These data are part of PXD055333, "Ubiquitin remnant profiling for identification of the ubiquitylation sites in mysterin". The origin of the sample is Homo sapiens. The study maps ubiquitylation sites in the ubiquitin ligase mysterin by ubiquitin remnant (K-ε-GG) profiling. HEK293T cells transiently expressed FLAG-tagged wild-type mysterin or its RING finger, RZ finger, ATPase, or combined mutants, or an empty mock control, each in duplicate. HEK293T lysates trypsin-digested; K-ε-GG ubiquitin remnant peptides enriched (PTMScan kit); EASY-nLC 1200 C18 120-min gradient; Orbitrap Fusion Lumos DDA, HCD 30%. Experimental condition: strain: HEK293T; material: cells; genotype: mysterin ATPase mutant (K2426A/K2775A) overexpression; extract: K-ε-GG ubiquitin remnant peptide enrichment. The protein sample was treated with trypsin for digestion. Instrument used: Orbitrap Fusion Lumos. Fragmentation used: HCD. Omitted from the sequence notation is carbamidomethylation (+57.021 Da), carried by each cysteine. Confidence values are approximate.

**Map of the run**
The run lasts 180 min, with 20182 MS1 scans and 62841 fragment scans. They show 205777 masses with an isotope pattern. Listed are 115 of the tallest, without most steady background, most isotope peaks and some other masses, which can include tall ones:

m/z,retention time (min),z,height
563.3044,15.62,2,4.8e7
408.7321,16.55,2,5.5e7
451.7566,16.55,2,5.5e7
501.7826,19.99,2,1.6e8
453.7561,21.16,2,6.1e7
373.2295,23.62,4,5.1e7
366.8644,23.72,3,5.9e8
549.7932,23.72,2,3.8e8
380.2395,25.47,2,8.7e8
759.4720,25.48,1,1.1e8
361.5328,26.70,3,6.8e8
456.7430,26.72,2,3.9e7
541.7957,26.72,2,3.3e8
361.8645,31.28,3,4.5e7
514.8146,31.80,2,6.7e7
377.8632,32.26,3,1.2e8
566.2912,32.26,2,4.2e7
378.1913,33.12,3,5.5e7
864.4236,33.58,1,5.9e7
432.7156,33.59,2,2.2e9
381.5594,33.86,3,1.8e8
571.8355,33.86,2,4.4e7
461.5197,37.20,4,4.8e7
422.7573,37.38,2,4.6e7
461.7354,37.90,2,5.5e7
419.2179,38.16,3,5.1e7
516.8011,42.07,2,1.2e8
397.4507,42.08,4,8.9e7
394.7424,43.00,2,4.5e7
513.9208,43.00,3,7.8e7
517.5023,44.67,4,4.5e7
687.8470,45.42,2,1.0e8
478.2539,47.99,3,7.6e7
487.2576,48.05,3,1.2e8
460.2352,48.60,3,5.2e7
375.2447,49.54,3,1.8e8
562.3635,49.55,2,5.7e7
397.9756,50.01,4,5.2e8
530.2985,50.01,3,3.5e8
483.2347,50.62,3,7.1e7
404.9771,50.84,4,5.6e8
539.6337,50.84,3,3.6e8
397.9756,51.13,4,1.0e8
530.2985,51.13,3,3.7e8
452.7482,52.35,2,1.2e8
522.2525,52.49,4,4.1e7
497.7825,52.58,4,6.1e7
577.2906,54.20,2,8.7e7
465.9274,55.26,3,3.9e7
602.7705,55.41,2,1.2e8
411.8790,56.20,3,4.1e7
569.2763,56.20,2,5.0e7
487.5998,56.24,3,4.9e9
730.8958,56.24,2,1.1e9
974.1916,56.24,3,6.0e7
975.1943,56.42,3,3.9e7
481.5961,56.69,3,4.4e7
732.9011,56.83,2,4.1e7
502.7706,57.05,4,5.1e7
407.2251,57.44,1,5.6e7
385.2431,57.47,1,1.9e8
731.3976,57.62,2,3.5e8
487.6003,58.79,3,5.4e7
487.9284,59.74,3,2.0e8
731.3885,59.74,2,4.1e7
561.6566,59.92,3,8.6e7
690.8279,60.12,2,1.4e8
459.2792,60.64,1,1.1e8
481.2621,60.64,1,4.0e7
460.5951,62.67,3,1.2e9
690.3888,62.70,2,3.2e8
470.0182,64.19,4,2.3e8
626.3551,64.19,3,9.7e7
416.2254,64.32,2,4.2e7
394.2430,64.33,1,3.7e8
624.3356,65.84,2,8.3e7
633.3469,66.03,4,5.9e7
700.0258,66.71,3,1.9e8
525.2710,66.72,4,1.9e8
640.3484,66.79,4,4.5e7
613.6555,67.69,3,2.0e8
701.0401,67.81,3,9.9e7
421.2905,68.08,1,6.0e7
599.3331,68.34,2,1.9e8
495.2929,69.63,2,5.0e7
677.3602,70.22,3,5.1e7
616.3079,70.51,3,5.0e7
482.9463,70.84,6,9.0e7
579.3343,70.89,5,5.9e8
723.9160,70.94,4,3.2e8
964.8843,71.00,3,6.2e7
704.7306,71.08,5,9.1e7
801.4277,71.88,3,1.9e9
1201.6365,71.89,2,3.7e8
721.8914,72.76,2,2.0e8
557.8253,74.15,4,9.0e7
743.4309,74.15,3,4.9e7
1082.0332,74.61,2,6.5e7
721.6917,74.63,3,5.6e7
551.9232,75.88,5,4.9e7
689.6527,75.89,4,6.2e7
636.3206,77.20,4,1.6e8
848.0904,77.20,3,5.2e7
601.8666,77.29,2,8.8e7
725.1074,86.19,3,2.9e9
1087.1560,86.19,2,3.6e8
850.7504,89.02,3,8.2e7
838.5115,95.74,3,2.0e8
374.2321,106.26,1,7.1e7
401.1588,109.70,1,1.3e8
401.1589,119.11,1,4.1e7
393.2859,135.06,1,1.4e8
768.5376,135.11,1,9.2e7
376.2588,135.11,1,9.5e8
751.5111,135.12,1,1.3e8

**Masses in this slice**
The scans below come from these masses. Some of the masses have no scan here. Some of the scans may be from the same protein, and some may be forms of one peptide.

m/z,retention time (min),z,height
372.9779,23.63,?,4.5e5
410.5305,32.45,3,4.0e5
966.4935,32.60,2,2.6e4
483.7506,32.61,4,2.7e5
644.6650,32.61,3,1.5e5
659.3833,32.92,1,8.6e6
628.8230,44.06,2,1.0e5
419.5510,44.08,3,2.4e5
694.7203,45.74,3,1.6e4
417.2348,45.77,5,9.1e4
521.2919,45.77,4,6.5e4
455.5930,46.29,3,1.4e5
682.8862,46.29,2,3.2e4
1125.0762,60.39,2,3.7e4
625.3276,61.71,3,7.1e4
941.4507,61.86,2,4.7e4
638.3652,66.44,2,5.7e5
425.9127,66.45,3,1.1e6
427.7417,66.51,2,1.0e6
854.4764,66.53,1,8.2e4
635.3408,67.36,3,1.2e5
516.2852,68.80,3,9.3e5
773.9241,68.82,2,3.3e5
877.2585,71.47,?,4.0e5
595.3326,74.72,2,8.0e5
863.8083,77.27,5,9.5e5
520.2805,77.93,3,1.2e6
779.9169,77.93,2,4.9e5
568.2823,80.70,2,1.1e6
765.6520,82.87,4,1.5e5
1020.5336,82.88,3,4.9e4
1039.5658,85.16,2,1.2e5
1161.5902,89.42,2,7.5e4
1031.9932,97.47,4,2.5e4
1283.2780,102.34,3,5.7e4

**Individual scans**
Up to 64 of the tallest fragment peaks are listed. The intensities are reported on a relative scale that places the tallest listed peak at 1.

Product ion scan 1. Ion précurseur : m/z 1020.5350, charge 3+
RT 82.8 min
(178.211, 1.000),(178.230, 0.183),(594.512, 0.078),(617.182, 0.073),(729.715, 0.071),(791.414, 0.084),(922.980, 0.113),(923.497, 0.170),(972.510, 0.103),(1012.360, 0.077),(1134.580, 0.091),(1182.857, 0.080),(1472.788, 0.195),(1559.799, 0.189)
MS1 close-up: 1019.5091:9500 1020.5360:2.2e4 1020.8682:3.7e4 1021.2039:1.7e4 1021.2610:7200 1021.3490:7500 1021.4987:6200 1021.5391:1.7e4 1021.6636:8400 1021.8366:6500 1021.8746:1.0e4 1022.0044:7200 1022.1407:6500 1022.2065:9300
Candidate: K[GG]IEQDTDTKITISPLQELTLYNPER [long shot, 35%]; or KIEQDTDTK[GG]ITISPLQELTLYNPER [long shot, 25%]
The site of the modification is ambiguous.
From: Insulin-like growth factor 2 mRNA-binding protein 3 (IGF2BP3, O00425), if the peptide is right
Ion assignments, taking the likeliest candidate: 1472.79 y12, 1559.80 y13, 1134.58 y9, 791.41 y6

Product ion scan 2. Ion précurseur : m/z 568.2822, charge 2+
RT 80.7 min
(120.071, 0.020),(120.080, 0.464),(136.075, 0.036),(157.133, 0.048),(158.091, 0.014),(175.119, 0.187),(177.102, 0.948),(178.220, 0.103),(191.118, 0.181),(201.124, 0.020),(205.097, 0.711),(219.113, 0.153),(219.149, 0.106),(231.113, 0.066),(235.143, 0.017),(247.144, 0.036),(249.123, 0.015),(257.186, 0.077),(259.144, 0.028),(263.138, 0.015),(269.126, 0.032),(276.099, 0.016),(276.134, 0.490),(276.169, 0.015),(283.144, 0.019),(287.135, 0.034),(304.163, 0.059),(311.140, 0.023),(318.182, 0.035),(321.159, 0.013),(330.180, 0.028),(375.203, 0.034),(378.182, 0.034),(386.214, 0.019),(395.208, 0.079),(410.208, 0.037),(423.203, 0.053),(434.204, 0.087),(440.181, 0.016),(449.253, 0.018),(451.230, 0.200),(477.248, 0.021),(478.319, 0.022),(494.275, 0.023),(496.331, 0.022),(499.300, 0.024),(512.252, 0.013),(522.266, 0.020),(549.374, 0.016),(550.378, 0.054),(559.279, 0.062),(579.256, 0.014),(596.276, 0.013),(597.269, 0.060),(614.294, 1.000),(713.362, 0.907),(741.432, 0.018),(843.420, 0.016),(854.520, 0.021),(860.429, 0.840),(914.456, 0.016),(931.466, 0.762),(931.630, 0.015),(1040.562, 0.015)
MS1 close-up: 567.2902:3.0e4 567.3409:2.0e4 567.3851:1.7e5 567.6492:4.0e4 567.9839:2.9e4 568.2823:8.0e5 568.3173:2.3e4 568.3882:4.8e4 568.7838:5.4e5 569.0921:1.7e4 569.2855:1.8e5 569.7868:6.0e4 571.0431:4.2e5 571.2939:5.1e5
Candidate: GFAFVYFER [near certain, 99%]
From: Transformer-2 protein homolog alpha (TRA2A, Q13595)
Ion assignments: 614.29 y4, 177.10 a2, 713.36 y5, 860.43 y6, 931.47 y7, 205.10 b2, 276.13 b3, 120.08 Imm-F, 451.23 y3, 175.12 y1, 191.12 int. FA-CO, 219.11 int. FA, 219.15 int. FV-CO, 434.20 y3-NH3, 395.21 a4, 559.28 precursor-H2O²⁺, 597.27 y4-NH3, 304.16 y2, 423.20 b4, 410.21 int. FVY, 136.08 Imm-Y, 247.14 int. FV, 318.18 int. AFV, 287.14 y2-NH3, 311.14 int. YF, 494.28 a5, 522.27 b5, 283.14 int. YF-CO, 235.14 int. VY-CO, 440.18 int. YFE, 263.14 int. VY, 158.09 y1-NH3

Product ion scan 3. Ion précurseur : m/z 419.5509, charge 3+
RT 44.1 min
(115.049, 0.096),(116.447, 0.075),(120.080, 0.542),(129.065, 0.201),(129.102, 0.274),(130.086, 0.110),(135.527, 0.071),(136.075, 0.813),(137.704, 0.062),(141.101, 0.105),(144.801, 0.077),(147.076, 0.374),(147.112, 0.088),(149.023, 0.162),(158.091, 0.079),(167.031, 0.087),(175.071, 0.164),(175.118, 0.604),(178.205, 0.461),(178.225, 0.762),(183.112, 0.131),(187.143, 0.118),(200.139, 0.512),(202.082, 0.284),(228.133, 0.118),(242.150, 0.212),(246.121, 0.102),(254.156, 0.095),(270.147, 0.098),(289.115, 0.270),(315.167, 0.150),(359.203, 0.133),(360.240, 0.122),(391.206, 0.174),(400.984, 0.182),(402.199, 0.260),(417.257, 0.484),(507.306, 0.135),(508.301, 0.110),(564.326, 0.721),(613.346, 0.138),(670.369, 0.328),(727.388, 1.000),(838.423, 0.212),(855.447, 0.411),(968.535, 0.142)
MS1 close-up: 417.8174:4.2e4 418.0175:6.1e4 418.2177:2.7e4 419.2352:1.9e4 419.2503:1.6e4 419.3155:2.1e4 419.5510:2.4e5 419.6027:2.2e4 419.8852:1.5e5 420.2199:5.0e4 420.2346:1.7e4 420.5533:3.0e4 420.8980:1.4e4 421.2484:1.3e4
Candidate: SSNLQYFK[GG]R [near certain, 99%]
From: Huntingtin-interacting protein 1 (HIP1, O00291)
Ion assignments: 727.39 y4, 136.08 Imm-Y, 564.33 y3, 175.12 y1, 120.08 Imm-F, 200.14 int. NL-CO, 417.26 y2, 855.45 y5, 147.08 a2, 202.08 int. SN, 289.12 b3, 402.20 b4, 242.15 int. LQ, 838.42 y5-NH3, 175.07 b2, 315.17 int. SNL, 968.54 y6, 228.13 int. NL, 158.09 y1-NH3

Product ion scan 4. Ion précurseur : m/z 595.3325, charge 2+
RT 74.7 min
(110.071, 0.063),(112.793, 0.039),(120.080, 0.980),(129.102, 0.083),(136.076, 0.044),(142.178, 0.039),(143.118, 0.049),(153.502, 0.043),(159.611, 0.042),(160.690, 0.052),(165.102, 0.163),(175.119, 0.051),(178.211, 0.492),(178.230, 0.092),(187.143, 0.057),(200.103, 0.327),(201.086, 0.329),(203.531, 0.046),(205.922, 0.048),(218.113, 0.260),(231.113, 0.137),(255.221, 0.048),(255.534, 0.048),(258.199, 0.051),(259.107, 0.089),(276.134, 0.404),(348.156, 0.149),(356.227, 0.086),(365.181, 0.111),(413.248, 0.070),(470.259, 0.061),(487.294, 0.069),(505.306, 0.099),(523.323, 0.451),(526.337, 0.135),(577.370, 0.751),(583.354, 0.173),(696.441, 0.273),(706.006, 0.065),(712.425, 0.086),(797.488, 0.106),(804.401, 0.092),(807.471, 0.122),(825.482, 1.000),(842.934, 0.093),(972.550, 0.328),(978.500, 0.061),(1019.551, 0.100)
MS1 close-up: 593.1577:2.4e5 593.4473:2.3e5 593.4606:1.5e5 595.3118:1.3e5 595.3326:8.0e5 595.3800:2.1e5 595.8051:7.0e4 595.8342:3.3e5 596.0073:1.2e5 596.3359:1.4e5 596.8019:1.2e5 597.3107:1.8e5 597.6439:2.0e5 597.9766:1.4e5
Candidate: K[GG]LGLGLEFQA [near certain, 99%]
From: Non-selective voltage-gated ion channel VDAC1 (VDAC1, P21796)
Ion assignments: 825.48 b7, 120.08 Imm-F, 276.13 int. FQ, 201.09 y2-NH3, 972.55 b8, 200.10 y2-H2O, 696.44 b6, 218.11 y2, 583.35 b5, 348.16 y3-NH3, 526.34 b4, 807.47 b7-H2O, 365.18 y3, 797.49 a7, 356.23 b2, 413.25 b3

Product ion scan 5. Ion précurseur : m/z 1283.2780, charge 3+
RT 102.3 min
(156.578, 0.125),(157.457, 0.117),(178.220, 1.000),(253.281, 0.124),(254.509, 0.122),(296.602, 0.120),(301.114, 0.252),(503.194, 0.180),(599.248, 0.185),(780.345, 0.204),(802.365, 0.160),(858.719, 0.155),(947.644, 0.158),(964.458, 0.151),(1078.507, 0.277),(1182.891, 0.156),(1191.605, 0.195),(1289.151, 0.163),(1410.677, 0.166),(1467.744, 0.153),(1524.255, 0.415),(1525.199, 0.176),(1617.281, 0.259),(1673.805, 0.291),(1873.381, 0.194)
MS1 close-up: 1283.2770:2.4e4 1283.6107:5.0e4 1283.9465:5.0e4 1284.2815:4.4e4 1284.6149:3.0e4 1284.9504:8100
Candidate: DGQAMLWDLNEGK[GG]HLYTLDGGDIINALCFSPNR [toss-up, 60%]
From: Small ribosomal subunit protein RACK1 (RACK1, P63244), if the peptide is right
Ion assignments: 1078.51 y9, 301.11 b3, 780.35 y6, 1191.61 y10, 599.25 b6-NH3, 503.19 b5, 802.37 b7, 964.46 y8

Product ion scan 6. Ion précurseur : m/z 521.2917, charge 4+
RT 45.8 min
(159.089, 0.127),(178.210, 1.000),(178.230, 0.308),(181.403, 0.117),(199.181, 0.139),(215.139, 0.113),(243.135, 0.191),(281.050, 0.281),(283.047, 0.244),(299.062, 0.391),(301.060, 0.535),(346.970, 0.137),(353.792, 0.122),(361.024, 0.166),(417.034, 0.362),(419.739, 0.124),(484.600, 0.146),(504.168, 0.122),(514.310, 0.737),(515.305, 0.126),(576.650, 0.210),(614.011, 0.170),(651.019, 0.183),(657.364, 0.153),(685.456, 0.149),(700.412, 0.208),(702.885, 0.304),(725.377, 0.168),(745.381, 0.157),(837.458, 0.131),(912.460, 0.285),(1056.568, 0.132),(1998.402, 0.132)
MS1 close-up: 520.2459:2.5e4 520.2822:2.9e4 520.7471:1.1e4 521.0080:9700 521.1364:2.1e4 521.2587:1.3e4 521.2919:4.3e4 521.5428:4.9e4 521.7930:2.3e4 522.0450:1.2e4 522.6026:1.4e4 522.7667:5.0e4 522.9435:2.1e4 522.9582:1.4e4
Candidate: IELHGKPIEVEHSVPK[GG]R [very likely, 90%]
From: Insulin-like growth factor 2 mRNA-binding protein 3 (IGF2BP3, O00425)
Ion assignments: 514.31 y3, 702.89 y11²⁺, 700.41 y5, 243.14 b2, 614.01 y15³⁺, 215.14 a2

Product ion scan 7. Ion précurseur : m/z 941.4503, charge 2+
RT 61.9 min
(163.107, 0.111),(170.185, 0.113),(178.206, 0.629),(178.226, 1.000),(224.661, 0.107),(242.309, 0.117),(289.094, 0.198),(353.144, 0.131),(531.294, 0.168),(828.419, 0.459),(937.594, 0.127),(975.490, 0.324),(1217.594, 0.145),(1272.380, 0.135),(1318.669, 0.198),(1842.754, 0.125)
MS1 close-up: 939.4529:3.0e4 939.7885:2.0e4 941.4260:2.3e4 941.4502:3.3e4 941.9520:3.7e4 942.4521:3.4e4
Candidate: CQFQTK[GG]FPAELENR [very likely, 90%]
From: Golgin subfamily A member 7 (GOLGA7, Q7Z5G4)
Ion assignments: 828.42 y7, 975.49 y8, 289.09 b2, 1318.67 y10, 531.29 y4

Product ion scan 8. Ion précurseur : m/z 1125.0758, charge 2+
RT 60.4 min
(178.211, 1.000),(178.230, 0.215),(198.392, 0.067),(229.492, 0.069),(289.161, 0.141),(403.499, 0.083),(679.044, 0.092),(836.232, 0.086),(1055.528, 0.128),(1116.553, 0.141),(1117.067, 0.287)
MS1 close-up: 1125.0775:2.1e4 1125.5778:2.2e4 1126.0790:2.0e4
Candidate: RFVGHTK[GG]DVLSVAFSSDNR [toss-up, 60%]
From: Small ribosomal subunit protein RACK1 (RACK1, P63244), if the peptide is right
Ion assignments: 289.16 y2, 1116.55 precursor-NH3²⁺, 1055.53 b8

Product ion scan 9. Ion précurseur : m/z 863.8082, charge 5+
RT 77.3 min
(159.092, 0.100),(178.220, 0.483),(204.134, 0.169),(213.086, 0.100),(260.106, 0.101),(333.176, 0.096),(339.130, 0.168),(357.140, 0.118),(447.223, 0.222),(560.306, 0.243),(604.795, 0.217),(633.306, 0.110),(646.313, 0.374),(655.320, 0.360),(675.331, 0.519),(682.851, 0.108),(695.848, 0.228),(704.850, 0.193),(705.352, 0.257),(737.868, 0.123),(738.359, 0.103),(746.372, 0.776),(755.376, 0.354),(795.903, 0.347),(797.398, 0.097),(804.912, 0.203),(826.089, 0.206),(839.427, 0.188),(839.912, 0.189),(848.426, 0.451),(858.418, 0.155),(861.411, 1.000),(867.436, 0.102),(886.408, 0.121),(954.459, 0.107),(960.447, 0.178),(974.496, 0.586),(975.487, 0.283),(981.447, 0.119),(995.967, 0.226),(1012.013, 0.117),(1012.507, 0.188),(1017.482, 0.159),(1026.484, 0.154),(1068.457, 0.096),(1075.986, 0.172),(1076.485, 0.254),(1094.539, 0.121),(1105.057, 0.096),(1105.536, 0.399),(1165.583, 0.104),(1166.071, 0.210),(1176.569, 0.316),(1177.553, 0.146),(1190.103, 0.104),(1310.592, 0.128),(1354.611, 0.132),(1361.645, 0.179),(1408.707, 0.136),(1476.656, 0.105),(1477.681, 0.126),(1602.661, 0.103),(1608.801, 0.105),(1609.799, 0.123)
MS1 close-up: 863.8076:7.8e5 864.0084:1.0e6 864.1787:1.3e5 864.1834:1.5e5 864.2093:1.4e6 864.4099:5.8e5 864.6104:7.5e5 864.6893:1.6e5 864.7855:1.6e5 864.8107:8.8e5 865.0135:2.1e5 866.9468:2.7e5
Candidate: TNHIGHTGYLNTVTVSPDGSLCASGGK[GG]DGQAMLWDLNEGK [near certain, 99%]
From: Small ribosomal subunit protein RACK1 (RACK1, P63244)
Ion assignments: 861.41 y7, 746.37 b14-H2O²⁺, 974.50 y8, 675.33 y6, 848.43 b16²⁺, 1105.54 y9, 646.31 b12-H2O²⁺, 655.32 b12²⁺, 755.38 b14²⁺, 795.90 b15-H2O²⁺, 1176.57 y10, 705.35 b13²⁺ isotope, 1076.49 y19²⁺ isotope, 560.31 y5, 695.85 b13-H2O²⁺, 995.97 y18²⁺, 447.22 y4, 604.80 b11²⁺, 804.91 b15²⁺, 704.85 b13²⁺, 839.91 b16-NH3²⁺, 839.43 b16-H2O²⁺, 1361.65 y12, 960.45 y17²⁺, 1075.99 y19²⁺, 204.13 y2, 1017.48 b20-H2O²⁺, 1026.48 b20²⁺, 1408.71 b13, 1310.59 y24²⁺, 1477.68 b28²⁺, 1609.80 b15 isotope, 1094.54 b10, 981.45 b9, 357.14 int. SPDG, 954.46 b18²⁺, 1608.80 b15, 1476.66 y13, 213.09 int. PD, 159.09 Imm-W, 333.18 y3

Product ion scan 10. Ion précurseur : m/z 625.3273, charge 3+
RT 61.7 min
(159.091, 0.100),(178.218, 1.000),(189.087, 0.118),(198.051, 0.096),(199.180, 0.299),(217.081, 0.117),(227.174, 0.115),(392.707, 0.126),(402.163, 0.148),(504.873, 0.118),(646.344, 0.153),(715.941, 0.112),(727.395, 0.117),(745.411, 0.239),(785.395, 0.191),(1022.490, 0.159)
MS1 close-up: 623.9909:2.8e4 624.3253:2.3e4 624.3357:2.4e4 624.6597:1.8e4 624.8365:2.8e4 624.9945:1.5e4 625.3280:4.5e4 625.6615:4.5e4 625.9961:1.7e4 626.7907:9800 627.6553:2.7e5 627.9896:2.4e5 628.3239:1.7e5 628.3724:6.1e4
Candidate: SENAVVDGPFLVEK[GG]QK [very likely, 85%]
From: NHL repeat-containing protein 2 (NHLRC2, Q8NBF2)
Ion assignments: 745.41 y5, 646.34 y4, 402.16 b4, 189.09 a2, 217.08 b2

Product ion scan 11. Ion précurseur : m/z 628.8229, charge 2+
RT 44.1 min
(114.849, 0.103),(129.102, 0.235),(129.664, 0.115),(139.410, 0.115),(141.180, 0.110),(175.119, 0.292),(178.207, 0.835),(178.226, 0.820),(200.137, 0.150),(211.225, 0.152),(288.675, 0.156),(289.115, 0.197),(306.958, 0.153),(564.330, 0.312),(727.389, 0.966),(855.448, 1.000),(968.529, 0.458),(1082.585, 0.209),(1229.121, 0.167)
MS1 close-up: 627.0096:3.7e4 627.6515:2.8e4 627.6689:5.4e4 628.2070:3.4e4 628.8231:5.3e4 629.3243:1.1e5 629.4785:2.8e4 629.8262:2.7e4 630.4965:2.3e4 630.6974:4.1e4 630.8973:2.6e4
The same neutral mass as scan 3, in a different charge state and at about the same time. Shared peaks include scan 3's b3, y1, y3, y4, y5 and y6.
Candidate: SSNLQYFK[GG]R [near certain, 99%]
From: Huntingtin-interacting protein 1 (HIP1, O00291)
Ion assignments: 855.45 y5, 727.39 y4, 968.53 y6, 564.33 y3, 175.12 y1, 1082.59 y7, 289.12 b3

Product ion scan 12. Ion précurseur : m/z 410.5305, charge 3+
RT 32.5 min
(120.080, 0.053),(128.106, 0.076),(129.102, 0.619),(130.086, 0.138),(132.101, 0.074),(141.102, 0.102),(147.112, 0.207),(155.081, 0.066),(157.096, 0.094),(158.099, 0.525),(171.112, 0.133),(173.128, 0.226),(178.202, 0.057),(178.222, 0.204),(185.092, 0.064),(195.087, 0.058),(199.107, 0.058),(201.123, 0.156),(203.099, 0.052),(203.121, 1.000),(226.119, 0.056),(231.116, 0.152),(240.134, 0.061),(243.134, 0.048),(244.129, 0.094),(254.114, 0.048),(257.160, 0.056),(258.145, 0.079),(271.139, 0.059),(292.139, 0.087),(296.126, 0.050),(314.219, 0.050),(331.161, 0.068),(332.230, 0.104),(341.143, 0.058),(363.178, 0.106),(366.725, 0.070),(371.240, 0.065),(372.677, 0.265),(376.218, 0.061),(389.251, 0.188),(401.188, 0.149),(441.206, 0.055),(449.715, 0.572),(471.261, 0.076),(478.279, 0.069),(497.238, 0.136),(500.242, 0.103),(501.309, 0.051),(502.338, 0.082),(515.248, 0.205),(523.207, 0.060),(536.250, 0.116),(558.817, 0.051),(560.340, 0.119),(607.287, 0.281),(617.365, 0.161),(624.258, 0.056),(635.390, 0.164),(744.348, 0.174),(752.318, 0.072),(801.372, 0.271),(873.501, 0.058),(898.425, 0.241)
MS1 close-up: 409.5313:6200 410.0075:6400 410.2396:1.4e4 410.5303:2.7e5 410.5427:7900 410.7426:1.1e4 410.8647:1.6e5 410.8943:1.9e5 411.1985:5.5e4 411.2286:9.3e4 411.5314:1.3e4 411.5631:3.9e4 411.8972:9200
Candidate: GEK[GG]GEQGEPGK [toss-up, 55%]
From: Collagen alpha-5(IV) chain (COL4A5, P29400), if the peptide is right
Ion assignments: 129.10 y1-H2O, 801.37 y8, 372.68 y7²⁺, 147.11 y1, 744.35 y7, 401.19 y8²⁺, 130.09 y1-NH3, 244.13 y5²⁺

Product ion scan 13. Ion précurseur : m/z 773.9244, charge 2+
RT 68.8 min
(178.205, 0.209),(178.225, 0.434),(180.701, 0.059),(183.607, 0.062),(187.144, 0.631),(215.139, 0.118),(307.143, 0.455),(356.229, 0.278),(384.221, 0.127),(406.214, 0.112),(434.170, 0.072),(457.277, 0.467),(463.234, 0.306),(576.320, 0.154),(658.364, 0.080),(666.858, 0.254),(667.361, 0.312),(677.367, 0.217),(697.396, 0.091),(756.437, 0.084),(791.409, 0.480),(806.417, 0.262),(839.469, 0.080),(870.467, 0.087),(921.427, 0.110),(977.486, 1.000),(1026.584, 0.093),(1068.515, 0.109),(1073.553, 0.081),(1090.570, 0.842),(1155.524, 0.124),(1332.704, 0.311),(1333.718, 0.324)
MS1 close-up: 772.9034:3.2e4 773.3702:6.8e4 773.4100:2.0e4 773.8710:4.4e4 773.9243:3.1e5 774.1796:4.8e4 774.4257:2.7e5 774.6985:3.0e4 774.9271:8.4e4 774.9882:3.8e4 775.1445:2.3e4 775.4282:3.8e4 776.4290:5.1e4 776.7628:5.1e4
Candidate: TIK[GG]LWNTLGVCK [near certain, 99%]
From: Small ribosomal subunit protein RACK1 (RACK1, P63244)
Ion assignments: 977.49 y8, 1090.57 y9, 187.14 a2, 791.41 y7, 457.28 b3, 307.14 y2, 1333.72 y10 isotope, 667.36 y10²⁺ isotope, 1332.70 y10, 463.23 y4, 356.23 int. IK[GG], 666.86 y10²⁺, 677.37 y6, 576.32 y5, 215.14 b2, 406.21 y3, 756.44 b5, 1073.55 y9-NH3

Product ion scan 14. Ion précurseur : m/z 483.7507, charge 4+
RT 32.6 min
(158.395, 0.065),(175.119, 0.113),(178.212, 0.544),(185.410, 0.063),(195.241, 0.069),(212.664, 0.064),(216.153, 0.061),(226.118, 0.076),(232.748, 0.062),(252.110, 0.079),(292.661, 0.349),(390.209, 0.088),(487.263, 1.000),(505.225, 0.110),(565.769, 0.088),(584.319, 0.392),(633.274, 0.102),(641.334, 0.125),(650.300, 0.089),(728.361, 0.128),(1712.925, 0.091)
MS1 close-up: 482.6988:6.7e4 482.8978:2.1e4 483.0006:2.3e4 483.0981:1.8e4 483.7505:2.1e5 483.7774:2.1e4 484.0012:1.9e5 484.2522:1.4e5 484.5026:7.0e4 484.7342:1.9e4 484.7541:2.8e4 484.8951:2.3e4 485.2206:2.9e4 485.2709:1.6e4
Candidate: QHQQQK[GG]ALQSGPPQSR [very likely, 90%]
From: Insulin-like growth factor 2 mRNA-binding protein 3 (IGF2BP3, O00425)
Ion assignments: 487.26 y4, 584.32 y5, 292.66 y5²⁺, 728.36 y7, 641.33 y6, 175.12 y1, 633.27 b5-NH3, 650.30 b5, 390.21 y3, 226.12 int. PQ

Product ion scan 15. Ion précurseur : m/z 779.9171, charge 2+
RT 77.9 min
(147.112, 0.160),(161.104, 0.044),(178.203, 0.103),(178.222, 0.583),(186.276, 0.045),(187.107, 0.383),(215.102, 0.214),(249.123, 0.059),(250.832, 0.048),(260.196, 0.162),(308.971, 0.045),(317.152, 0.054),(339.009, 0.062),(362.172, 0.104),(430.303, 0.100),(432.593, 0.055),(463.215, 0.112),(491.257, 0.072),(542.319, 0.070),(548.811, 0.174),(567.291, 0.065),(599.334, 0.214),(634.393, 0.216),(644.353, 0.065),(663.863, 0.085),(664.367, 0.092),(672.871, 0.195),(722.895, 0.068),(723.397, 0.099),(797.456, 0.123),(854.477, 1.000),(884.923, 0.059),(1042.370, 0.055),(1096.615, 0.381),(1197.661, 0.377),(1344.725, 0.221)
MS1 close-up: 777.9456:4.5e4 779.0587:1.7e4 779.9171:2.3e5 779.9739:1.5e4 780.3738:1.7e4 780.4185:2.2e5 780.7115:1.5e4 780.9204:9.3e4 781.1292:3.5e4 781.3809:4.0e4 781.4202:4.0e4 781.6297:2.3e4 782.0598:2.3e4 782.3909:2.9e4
Candidate: DVFTK[GG]GYGFGLIK [near certain, 99%]
From: Non-selective voltage-gated ion channel VDAC1 (VDAC1, P21796)
Ion assignments: 854.48 y8, 187.11 a2, 1096.62 y9, 1197.66 y10, 1344.73 y11, 634.39 y6, 599.33 y10²⁺, 215.10 b2, 672.87 y11²⁺, 548.81 y9²⁺, 260.20 y2, 147.11 y1, 797.46 y7, 463.22 b4, 362.17 b3, 430.30 y4, 664.37 y11-H2O²⁺ isotope, 663.86 y11-H2O²⁺, 491.26 int. FTK[GG], 249.12 int. FT

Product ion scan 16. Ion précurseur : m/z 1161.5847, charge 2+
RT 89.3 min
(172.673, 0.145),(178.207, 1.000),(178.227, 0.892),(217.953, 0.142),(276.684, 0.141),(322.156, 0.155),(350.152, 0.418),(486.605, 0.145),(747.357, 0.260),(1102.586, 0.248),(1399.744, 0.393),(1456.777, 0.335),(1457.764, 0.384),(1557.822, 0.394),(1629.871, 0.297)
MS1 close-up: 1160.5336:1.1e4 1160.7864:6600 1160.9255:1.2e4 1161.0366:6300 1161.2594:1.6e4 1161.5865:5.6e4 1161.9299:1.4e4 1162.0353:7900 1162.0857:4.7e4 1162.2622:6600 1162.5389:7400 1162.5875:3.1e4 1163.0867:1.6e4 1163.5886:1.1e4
Candidate: YWLCAATGPSIK[GG]IWDLEGK [very likely, 85%]
From: Small ribosomal subunit protein RACK1 (RACK1, P63244)
Ion assignments: 350.15 b2, 1557.82 y13, 1399.74 y11, 1456.78 y12, 747.36 y6, 1102.59 y8, 322.16 a2

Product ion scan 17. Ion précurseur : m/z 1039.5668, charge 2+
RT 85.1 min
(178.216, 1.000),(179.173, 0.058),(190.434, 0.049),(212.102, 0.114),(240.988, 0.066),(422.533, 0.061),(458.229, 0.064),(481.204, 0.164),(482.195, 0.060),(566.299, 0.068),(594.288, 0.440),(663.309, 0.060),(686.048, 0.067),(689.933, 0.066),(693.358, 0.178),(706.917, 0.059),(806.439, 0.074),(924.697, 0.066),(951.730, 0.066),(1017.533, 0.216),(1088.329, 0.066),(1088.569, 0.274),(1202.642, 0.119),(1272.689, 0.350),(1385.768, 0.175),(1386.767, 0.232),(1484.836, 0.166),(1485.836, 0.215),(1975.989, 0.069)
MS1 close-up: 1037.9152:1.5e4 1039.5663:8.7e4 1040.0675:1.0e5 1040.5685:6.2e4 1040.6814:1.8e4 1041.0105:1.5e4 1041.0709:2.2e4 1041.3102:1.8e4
Candidate: [Gln->pyro-Glu]-QASPNIVIALAGNK[GG]ADLASK [likely, 80%]; or [Gln->pyro-Glu]-QASPNIVIALAGNKADLASK[GG] [long shot, 10%]
The site of the modification is ambiguous.
From: Ras-related protein Rab-5C (RAB5C, P51148)
Ion assignments, taking the likeliest candidate: 594.29 b6, 1272.69 y12, 1088.57 y10, 1386.77 y13 isotope, 1017.53 y9, 1485.84 y14 isotope, 693.36 b7, 1385.77 y13, 1484.84 y14, 481.20 b5, 212.10 int. PN, 806.44 b8

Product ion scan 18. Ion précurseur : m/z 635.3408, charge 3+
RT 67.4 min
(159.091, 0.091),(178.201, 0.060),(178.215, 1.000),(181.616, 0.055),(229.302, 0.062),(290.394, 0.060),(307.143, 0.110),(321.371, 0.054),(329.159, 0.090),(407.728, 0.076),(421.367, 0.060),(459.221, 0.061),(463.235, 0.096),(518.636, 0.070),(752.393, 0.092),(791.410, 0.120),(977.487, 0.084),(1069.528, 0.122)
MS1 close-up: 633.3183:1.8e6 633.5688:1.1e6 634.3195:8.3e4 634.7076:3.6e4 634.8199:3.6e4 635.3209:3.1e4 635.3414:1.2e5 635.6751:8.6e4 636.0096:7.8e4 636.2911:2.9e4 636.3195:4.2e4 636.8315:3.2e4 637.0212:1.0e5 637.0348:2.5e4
Candidate: DK[GG]TIK[GG]LWNTLGVCK [toss-up, 40%]
From: Small ribosomal subunit protein RACK1 (RACK1, P63244), if the peptide is right
Ion assignments: 791.41 y7, 307.14 y2, 463.24 y4, 159.09 Imm-W, 977.49 y8, 407.73 b5²⁺, 459.22 b3

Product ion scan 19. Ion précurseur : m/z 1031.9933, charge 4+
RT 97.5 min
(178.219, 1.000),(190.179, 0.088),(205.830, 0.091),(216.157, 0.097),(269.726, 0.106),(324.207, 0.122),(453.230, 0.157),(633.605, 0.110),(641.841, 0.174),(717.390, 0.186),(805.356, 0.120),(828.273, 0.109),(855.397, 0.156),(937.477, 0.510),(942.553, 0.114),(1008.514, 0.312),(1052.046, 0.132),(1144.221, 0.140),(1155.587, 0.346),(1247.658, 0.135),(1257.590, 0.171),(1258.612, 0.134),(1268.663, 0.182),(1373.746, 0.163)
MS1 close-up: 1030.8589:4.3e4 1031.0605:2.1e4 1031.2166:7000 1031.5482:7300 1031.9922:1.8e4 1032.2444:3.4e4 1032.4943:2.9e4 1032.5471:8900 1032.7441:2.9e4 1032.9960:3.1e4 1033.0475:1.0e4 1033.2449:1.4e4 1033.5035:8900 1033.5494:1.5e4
Candidate: [Gln->pyro-Glu]-QEVISTSSK[GG]AEPPQCTSLAWSADGQTLFAGYTDNLVR [toss-up, 60%]
From: Small ribosomal subunit protein RACK1 (RACK1, P63244), if the peptide is right
Ion assignments: 937.48 y8, 1155.59 y10, 1008.51 y9, 717.39 y6, 1268.66 y11, 1257.59 b11, 453.23 b4

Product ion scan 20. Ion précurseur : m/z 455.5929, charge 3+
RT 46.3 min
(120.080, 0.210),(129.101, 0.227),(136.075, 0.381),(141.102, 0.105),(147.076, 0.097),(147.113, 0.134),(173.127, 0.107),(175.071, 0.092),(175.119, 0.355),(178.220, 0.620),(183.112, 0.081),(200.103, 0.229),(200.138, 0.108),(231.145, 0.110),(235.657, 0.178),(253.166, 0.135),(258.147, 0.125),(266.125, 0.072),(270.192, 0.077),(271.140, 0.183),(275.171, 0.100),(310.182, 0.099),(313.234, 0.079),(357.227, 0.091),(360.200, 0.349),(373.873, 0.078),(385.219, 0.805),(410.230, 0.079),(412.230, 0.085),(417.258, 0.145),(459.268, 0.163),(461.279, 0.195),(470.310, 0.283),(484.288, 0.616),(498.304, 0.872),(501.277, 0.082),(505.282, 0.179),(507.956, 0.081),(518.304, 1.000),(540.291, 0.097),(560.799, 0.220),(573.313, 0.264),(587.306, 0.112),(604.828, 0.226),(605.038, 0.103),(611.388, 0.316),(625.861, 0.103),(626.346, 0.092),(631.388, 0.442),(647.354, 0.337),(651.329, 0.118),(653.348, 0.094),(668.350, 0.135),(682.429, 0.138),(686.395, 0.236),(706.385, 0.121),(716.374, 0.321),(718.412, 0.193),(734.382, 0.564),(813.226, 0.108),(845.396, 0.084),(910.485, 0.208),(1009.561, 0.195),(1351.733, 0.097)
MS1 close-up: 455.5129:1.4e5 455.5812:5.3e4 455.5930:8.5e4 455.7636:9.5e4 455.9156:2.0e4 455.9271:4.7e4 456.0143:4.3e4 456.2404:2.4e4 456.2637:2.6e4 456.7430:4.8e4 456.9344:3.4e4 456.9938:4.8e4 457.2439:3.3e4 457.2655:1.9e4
Candidate: IRVDYSITK[GG]R [near certain, 99%]
From: Transformer-2 protein homolog alpha (TRA2A, Q13595)
Ion assignments: 518.30 y3, 484.29 b4, 734.38 b6, 631.39 y4, 136.08 Imm-Y, 175.12 y1, 647.35 b5, 716.37 b6-H2O, 417.26 y2, 253.17 b2-NH3, 706.39 a6, 626.35 y9²⁺, 501.28 y3-NH3, 270.19 b2

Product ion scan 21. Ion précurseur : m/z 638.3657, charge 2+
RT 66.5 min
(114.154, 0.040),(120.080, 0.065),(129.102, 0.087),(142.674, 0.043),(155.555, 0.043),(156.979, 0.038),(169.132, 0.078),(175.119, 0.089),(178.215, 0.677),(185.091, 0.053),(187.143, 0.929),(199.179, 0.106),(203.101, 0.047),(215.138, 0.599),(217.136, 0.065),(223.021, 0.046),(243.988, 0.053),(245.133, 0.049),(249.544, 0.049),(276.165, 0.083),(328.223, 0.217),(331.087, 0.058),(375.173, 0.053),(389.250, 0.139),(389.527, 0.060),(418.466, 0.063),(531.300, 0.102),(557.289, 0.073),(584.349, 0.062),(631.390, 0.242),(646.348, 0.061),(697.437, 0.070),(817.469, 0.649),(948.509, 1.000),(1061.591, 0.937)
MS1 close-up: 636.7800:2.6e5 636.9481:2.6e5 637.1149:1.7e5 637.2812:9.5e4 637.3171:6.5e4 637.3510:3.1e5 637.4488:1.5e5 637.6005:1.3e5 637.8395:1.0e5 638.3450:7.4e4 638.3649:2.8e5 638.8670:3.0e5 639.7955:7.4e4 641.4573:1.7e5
Candidate: TIIMWK[GG]LTR [near certain, 99%]
From: Small ribosomal subunit protein RACK1 (RACK1, P63244)
Ion assignments: 948.51 y6, 1061.59 y7, 187.14 a2, 817.47 y5, 215.14 b2, 631.39 y4, 328.22 b3, 389.25 y3, 531.30 y7²⁺, 175.12 y1, 276.17 y2, 217.14 int. IM-CO, 245.13 int. IM

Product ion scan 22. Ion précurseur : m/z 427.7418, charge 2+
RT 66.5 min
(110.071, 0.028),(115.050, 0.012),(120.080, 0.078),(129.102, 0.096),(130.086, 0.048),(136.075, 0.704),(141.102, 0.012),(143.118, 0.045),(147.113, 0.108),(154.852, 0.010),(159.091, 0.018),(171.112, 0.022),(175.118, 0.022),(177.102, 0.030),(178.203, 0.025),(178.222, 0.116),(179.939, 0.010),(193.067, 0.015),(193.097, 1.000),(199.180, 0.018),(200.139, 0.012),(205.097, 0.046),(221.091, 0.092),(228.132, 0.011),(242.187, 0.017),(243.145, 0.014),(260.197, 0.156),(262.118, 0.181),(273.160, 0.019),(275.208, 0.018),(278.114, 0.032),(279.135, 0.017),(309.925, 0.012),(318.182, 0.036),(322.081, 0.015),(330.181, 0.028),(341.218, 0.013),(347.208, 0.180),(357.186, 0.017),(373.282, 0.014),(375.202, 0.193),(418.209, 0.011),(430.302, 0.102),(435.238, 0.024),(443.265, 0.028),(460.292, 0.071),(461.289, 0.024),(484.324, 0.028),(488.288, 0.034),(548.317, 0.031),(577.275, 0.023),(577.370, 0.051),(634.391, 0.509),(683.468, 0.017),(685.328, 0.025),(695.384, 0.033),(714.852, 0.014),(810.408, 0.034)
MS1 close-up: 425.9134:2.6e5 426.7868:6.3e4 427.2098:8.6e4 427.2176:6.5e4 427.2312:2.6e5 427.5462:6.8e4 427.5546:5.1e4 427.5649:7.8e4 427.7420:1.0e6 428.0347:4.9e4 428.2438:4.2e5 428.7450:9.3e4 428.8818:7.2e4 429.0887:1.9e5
Compared with scan 15, this peptide measures about 704.35 Da lighter. Recurring here: scan 15's y1, y2, y4 and y6.
Candidate: GYGFGLIK [near certain, 99%]
From: Non-selective voltage-gated ion channel VDAC1 (VDAC1, P21796)
Ion assignments: 193.10 a2, 136.08 Imm-Y, 634.39 y6, 375.20 int. GFGL, 262.12 int. GFG, 260.20 y2, 147.11 y1, 430.30 y4, 129.10 y1-H2O, 221.09 b2, 120.08 Imm-F, 577.37 y5, 130.09 y1-NH3, 205.10 int. GF, 143.12 int. GL-CO, 318.18 int. FGL, 278.11 b3, 177.10 int. GF-CO, 577.28 b6-H2O, 171.11 int. GL, 242.19 y2-H2O, 373.28 y3

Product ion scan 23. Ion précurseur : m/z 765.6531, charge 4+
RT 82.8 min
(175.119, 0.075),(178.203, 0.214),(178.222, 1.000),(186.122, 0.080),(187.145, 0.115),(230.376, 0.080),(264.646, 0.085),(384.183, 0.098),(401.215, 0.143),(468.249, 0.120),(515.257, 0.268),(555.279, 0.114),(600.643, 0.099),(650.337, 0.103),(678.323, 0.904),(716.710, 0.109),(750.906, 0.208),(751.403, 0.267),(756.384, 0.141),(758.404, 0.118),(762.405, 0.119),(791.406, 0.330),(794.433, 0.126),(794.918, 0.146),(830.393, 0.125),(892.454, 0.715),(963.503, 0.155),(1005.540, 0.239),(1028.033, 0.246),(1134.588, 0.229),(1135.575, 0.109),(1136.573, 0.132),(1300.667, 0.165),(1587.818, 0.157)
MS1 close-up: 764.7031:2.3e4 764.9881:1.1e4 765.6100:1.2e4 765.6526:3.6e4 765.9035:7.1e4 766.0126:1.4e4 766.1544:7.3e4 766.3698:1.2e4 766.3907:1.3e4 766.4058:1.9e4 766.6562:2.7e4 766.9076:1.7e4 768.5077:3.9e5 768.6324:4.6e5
Candidate: KIEQDTDTK[GG]ITISPLQELTLYNPER [likely, 75%]; or K[GG]IEQDTDTKITISPLQELTLYNPER [long shot, 15%]
The site of the modification is ambiguous.
From: Insulin-like growth factor 2 mRNA-binding protein 3 (IGF2BP3, O00425)
Ion assignments, taking the likeliest candidate: 678.32 y5, 892.45 y7, 791.41 y6, 515.26 y4, 751.40 b12²⁺ isotope, 1028.03 b17²⁺, 1005.54 y8, 1134.59 y9, 750.91 b12²⁺, 1587.82 b13, 963.50 b16²⁺, 401.22 y3, 830.39 b7, 468.25 int. PLQE, 384.18 y3-NH3, 175.12 y1

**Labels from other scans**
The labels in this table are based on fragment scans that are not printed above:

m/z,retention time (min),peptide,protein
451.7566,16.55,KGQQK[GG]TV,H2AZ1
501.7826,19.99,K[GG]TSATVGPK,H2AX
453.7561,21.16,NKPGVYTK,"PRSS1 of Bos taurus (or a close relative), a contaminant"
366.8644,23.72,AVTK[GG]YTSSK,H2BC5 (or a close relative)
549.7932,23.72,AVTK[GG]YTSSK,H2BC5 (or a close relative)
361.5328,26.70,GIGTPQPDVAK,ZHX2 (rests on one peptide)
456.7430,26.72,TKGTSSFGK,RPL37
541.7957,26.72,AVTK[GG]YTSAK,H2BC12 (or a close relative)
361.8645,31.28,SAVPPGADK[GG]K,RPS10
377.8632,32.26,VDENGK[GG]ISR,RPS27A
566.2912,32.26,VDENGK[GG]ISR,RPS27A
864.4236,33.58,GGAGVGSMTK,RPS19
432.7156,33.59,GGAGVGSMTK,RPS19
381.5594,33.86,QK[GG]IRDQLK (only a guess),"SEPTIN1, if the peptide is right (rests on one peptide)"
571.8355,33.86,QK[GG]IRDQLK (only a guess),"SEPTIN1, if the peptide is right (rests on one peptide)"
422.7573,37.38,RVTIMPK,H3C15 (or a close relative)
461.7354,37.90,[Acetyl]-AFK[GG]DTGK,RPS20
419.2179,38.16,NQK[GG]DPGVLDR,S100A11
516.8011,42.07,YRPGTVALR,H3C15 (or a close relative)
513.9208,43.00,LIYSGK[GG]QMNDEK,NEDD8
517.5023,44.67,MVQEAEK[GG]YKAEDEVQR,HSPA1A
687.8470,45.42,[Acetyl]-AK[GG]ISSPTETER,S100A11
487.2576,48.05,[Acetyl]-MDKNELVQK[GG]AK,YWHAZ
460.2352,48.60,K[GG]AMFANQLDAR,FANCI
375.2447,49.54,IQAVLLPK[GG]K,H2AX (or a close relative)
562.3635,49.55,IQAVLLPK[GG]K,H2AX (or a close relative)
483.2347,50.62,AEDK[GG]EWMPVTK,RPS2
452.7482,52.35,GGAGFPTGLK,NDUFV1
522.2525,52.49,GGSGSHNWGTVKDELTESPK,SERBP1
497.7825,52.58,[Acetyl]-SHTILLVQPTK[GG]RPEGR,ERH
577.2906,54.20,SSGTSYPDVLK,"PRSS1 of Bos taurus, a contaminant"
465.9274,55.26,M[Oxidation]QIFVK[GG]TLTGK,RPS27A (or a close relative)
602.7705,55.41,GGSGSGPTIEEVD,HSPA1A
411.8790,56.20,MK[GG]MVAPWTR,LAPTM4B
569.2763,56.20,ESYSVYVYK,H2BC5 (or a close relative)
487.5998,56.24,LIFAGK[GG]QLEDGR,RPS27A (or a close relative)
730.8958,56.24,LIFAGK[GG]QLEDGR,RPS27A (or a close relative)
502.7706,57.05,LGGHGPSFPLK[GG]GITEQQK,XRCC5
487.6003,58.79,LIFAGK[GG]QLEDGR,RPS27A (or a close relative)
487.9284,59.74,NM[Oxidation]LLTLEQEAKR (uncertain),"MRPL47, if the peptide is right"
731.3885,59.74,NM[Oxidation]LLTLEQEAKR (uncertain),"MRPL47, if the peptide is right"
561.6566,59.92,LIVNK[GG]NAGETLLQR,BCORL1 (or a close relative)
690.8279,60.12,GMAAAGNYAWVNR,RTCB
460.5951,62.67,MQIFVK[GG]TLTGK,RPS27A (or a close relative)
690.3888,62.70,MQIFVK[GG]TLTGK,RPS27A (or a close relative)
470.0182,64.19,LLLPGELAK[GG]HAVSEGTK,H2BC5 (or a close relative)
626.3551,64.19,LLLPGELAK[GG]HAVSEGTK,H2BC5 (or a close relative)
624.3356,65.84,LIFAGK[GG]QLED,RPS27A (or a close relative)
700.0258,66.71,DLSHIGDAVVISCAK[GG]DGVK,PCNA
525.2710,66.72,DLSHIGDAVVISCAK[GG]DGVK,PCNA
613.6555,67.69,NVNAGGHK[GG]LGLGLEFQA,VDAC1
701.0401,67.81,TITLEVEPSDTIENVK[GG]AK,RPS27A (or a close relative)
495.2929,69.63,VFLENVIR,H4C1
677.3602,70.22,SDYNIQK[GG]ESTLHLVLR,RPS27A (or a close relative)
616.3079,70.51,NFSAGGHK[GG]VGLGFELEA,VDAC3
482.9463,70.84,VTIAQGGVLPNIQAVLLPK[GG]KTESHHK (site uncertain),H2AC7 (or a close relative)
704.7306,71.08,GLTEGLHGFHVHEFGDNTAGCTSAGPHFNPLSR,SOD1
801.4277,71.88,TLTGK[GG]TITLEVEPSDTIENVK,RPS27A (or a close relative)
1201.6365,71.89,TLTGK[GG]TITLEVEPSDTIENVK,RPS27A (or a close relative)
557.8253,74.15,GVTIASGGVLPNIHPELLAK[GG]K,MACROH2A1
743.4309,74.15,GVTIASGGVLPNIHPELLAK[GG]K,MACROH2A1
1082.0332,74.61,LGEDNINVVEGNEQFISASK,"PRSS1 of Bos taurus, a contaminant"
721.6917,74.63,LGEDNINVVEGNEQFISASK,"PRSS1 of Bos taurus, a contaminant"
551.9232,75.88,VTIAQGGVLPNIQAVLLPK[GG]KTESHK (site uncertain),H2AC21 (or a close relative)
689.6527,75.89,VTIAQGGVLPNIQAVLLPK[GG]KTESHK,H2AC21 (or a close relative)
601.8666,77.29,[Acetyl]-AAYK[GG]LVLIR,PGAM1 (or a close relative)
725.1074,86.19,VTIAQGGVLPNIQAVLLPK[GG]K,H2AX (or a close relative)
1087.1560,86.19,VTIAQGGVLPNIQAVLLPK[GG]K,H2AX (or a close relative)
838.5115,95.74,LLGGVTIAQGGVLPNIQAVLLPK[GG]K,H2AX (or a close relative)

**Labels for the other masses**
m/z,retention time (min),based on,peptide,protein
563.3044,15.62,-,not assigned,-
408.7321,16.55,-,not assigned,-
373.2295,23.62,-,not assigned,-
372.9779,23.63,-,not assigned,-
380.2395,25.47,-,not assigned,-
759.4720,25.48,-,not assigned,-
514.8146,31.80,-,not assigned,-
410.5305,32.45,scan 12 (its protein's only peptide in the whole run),GEK[GG]GEQGEPGK (uncertain),"COL4A5, if the peptide is right (rests on one peptide)"
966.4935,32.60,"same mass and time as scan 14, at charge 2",QHQQQK[GG]ALQSGPPQSR,IGF2BP3
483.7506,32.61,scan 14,QHQQQK[GG]ALQSGPPQSR,IGF2BP3
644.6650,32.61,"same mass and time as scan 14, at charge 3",QHQQQK[GG]ALQSGPPQSR,IGF2BP3
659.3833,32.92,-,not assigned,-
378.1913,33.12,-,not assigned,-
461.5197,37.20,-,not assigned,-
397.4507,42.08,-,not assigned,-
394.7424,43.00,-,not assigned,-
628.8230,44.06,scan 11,SSNLQYFK[GG]R,HIP1
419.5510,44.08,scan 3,SSNLQYFK[GG]R,HIP1
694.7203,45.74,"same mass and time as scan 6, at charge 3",IELHGKPIEVEHSVPK[GG]R,IGF2BP3
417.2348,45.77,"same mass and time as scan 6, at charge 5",IELHGKPIEVEHSVPK[GG]R,IGF2BP3
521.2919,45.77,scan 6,IELHGKPIEVEHSVPK[GG]R,IGF2BP3
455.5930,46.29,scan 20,IRVDYSITK[GG]R,TRA2A
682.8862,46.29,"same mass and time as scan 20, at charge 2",IRVDYSITK[GG]R,TRA2A
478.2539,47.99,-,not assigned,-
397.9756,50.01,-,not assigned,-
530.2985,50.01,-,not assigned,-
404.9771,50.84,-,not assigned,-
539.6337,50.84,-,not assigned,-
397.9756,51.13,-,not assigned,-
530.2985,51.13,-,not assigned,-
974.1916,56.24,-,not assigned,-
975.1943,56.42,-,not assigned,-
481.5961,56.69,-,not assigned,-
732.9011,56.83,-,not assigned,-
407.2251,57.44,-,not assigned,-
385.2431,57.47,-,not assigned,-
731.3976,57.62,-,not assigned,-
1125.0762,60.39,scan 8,RFVGHTK[GG]DVLSVAFSSDNR (uncertain),"RACK1, if the peptide is right"
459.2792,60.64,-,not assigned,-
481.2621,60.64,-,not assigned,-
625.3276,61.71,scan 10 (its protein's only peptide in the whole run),SENAVVDGPFLVEK[GG]QK,NHLRC2 (rests on one peptide)
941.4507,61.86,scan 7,CQFQTK[GG]FPAELENR,GOLGA7
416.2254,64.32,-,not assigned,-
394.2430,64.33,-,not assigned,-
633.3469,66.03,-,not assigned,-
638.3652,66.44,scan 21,TIIMWK[GG]LTR,RACK1
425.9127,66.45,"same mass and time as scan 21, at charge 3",TIIMWK[GG]LTR,RACK1
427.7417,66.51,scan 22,GYGFGLIK,VDAC1
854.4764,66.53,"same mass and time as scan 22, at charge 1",GYGFGLIK,VDAC1
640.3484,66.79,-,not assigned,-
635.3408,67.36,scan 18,DK[GG]TIK[GG]LWNTLGVCK (only a guess),"RACK1, if the peptide is right"
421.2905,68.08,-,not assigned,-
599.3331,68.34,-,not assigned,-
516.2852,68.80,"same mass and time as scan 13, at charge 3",TIK[GG]LWNTLGVCK,RACK1
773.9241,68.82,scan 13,TIK[GG]LWNTLGVCK,RACK1
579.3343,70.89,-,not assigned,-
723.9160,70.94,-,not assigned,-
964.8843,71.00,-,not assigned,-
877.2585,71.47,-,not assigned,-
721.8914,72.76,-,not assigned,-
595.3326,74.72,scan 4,K[GG]LGLGLEFQA,VDAC1
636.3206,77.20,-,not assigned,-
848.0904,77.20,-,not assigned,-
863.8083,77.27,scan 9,TNHIGHTGYLNTVTVSPDGSLCASGGK[GG]DGQAMLWDLNEGK,RACK1
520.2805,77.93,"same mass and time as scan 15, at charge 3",DVFTK[GG]GYGFGLIK,VDAC1
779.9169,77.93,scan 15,DVFTK[GG]GYGFGLIK,VDAC1
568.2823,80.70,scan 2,GFAFVYFER,TRA2A
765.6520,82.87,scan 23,KIEQDTDTK[GG]ITISPLQELTLYNPER (site uncertain),IGF2BP3
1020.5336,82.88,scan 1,K[GG]IEQDTDTKITISPLQELTLYNPER (only a guess),"IGF2BP3, if the peptide is right"
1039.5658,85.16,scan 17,[Gln->pyro-Glu]-QASPNIVIALAGNK[GG]ADLASK (site uncertain),RAB5C
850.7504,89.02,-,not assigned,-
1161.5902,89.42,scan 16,YWLCAATGPSIK[GG]IWDLEGK,RACK1
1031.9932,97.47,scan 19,[Gln->pyro-Glu]-QEVISTSSK[GG]AEPPQCTSLAWSADGQTLFAGYTDNLVR (uncertain),"RACK1, if the peptide is right"
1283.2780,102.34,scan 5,DGQAMLWDLNEGK[GG]HLYTLDGGDIINALCFSPNR (uncertain),"RACK1, if the peptide is right"
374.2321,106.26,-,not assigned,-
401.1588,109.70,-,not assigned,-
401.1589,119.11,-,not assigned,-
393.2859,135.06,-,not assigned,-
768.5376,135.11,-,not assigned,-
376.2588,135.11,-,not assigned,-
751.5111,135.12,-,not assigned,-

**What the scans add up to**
- Scans 2 and 20: 2 peptides of Transformer-2 protein homolog alpha (TRA2A, Q13595). These scans cover residues 161-169 and 190-199 of its 282 residues.
- Scans 4, 15 and 22: 3 peptides of Non-selective voltage-gated ion channel VDAC1 (VDAC1, P21796). These scans cover residues 16-28 and 274-283 of its 283 residues.
- Scans 6, 14 and 23: 3 peptides of Insulin-like growth factor 2 mRNA-binding protein 3 (IGF2BP3, O00425). These scans cover residues 61-77, 301-325 and 562-577 of its 579 residues. Scan 1 may belong here too.
- Scans 9, 13, 16 and 21: 4 peptides of Small ribosomal subunit protein RACK1 (RACK1, P63244). These scans cover residues 39-47, 128-139, 186-225 and 246-264 of its 317 residues. Scans 5, 8, 18 and 19 may belong here too.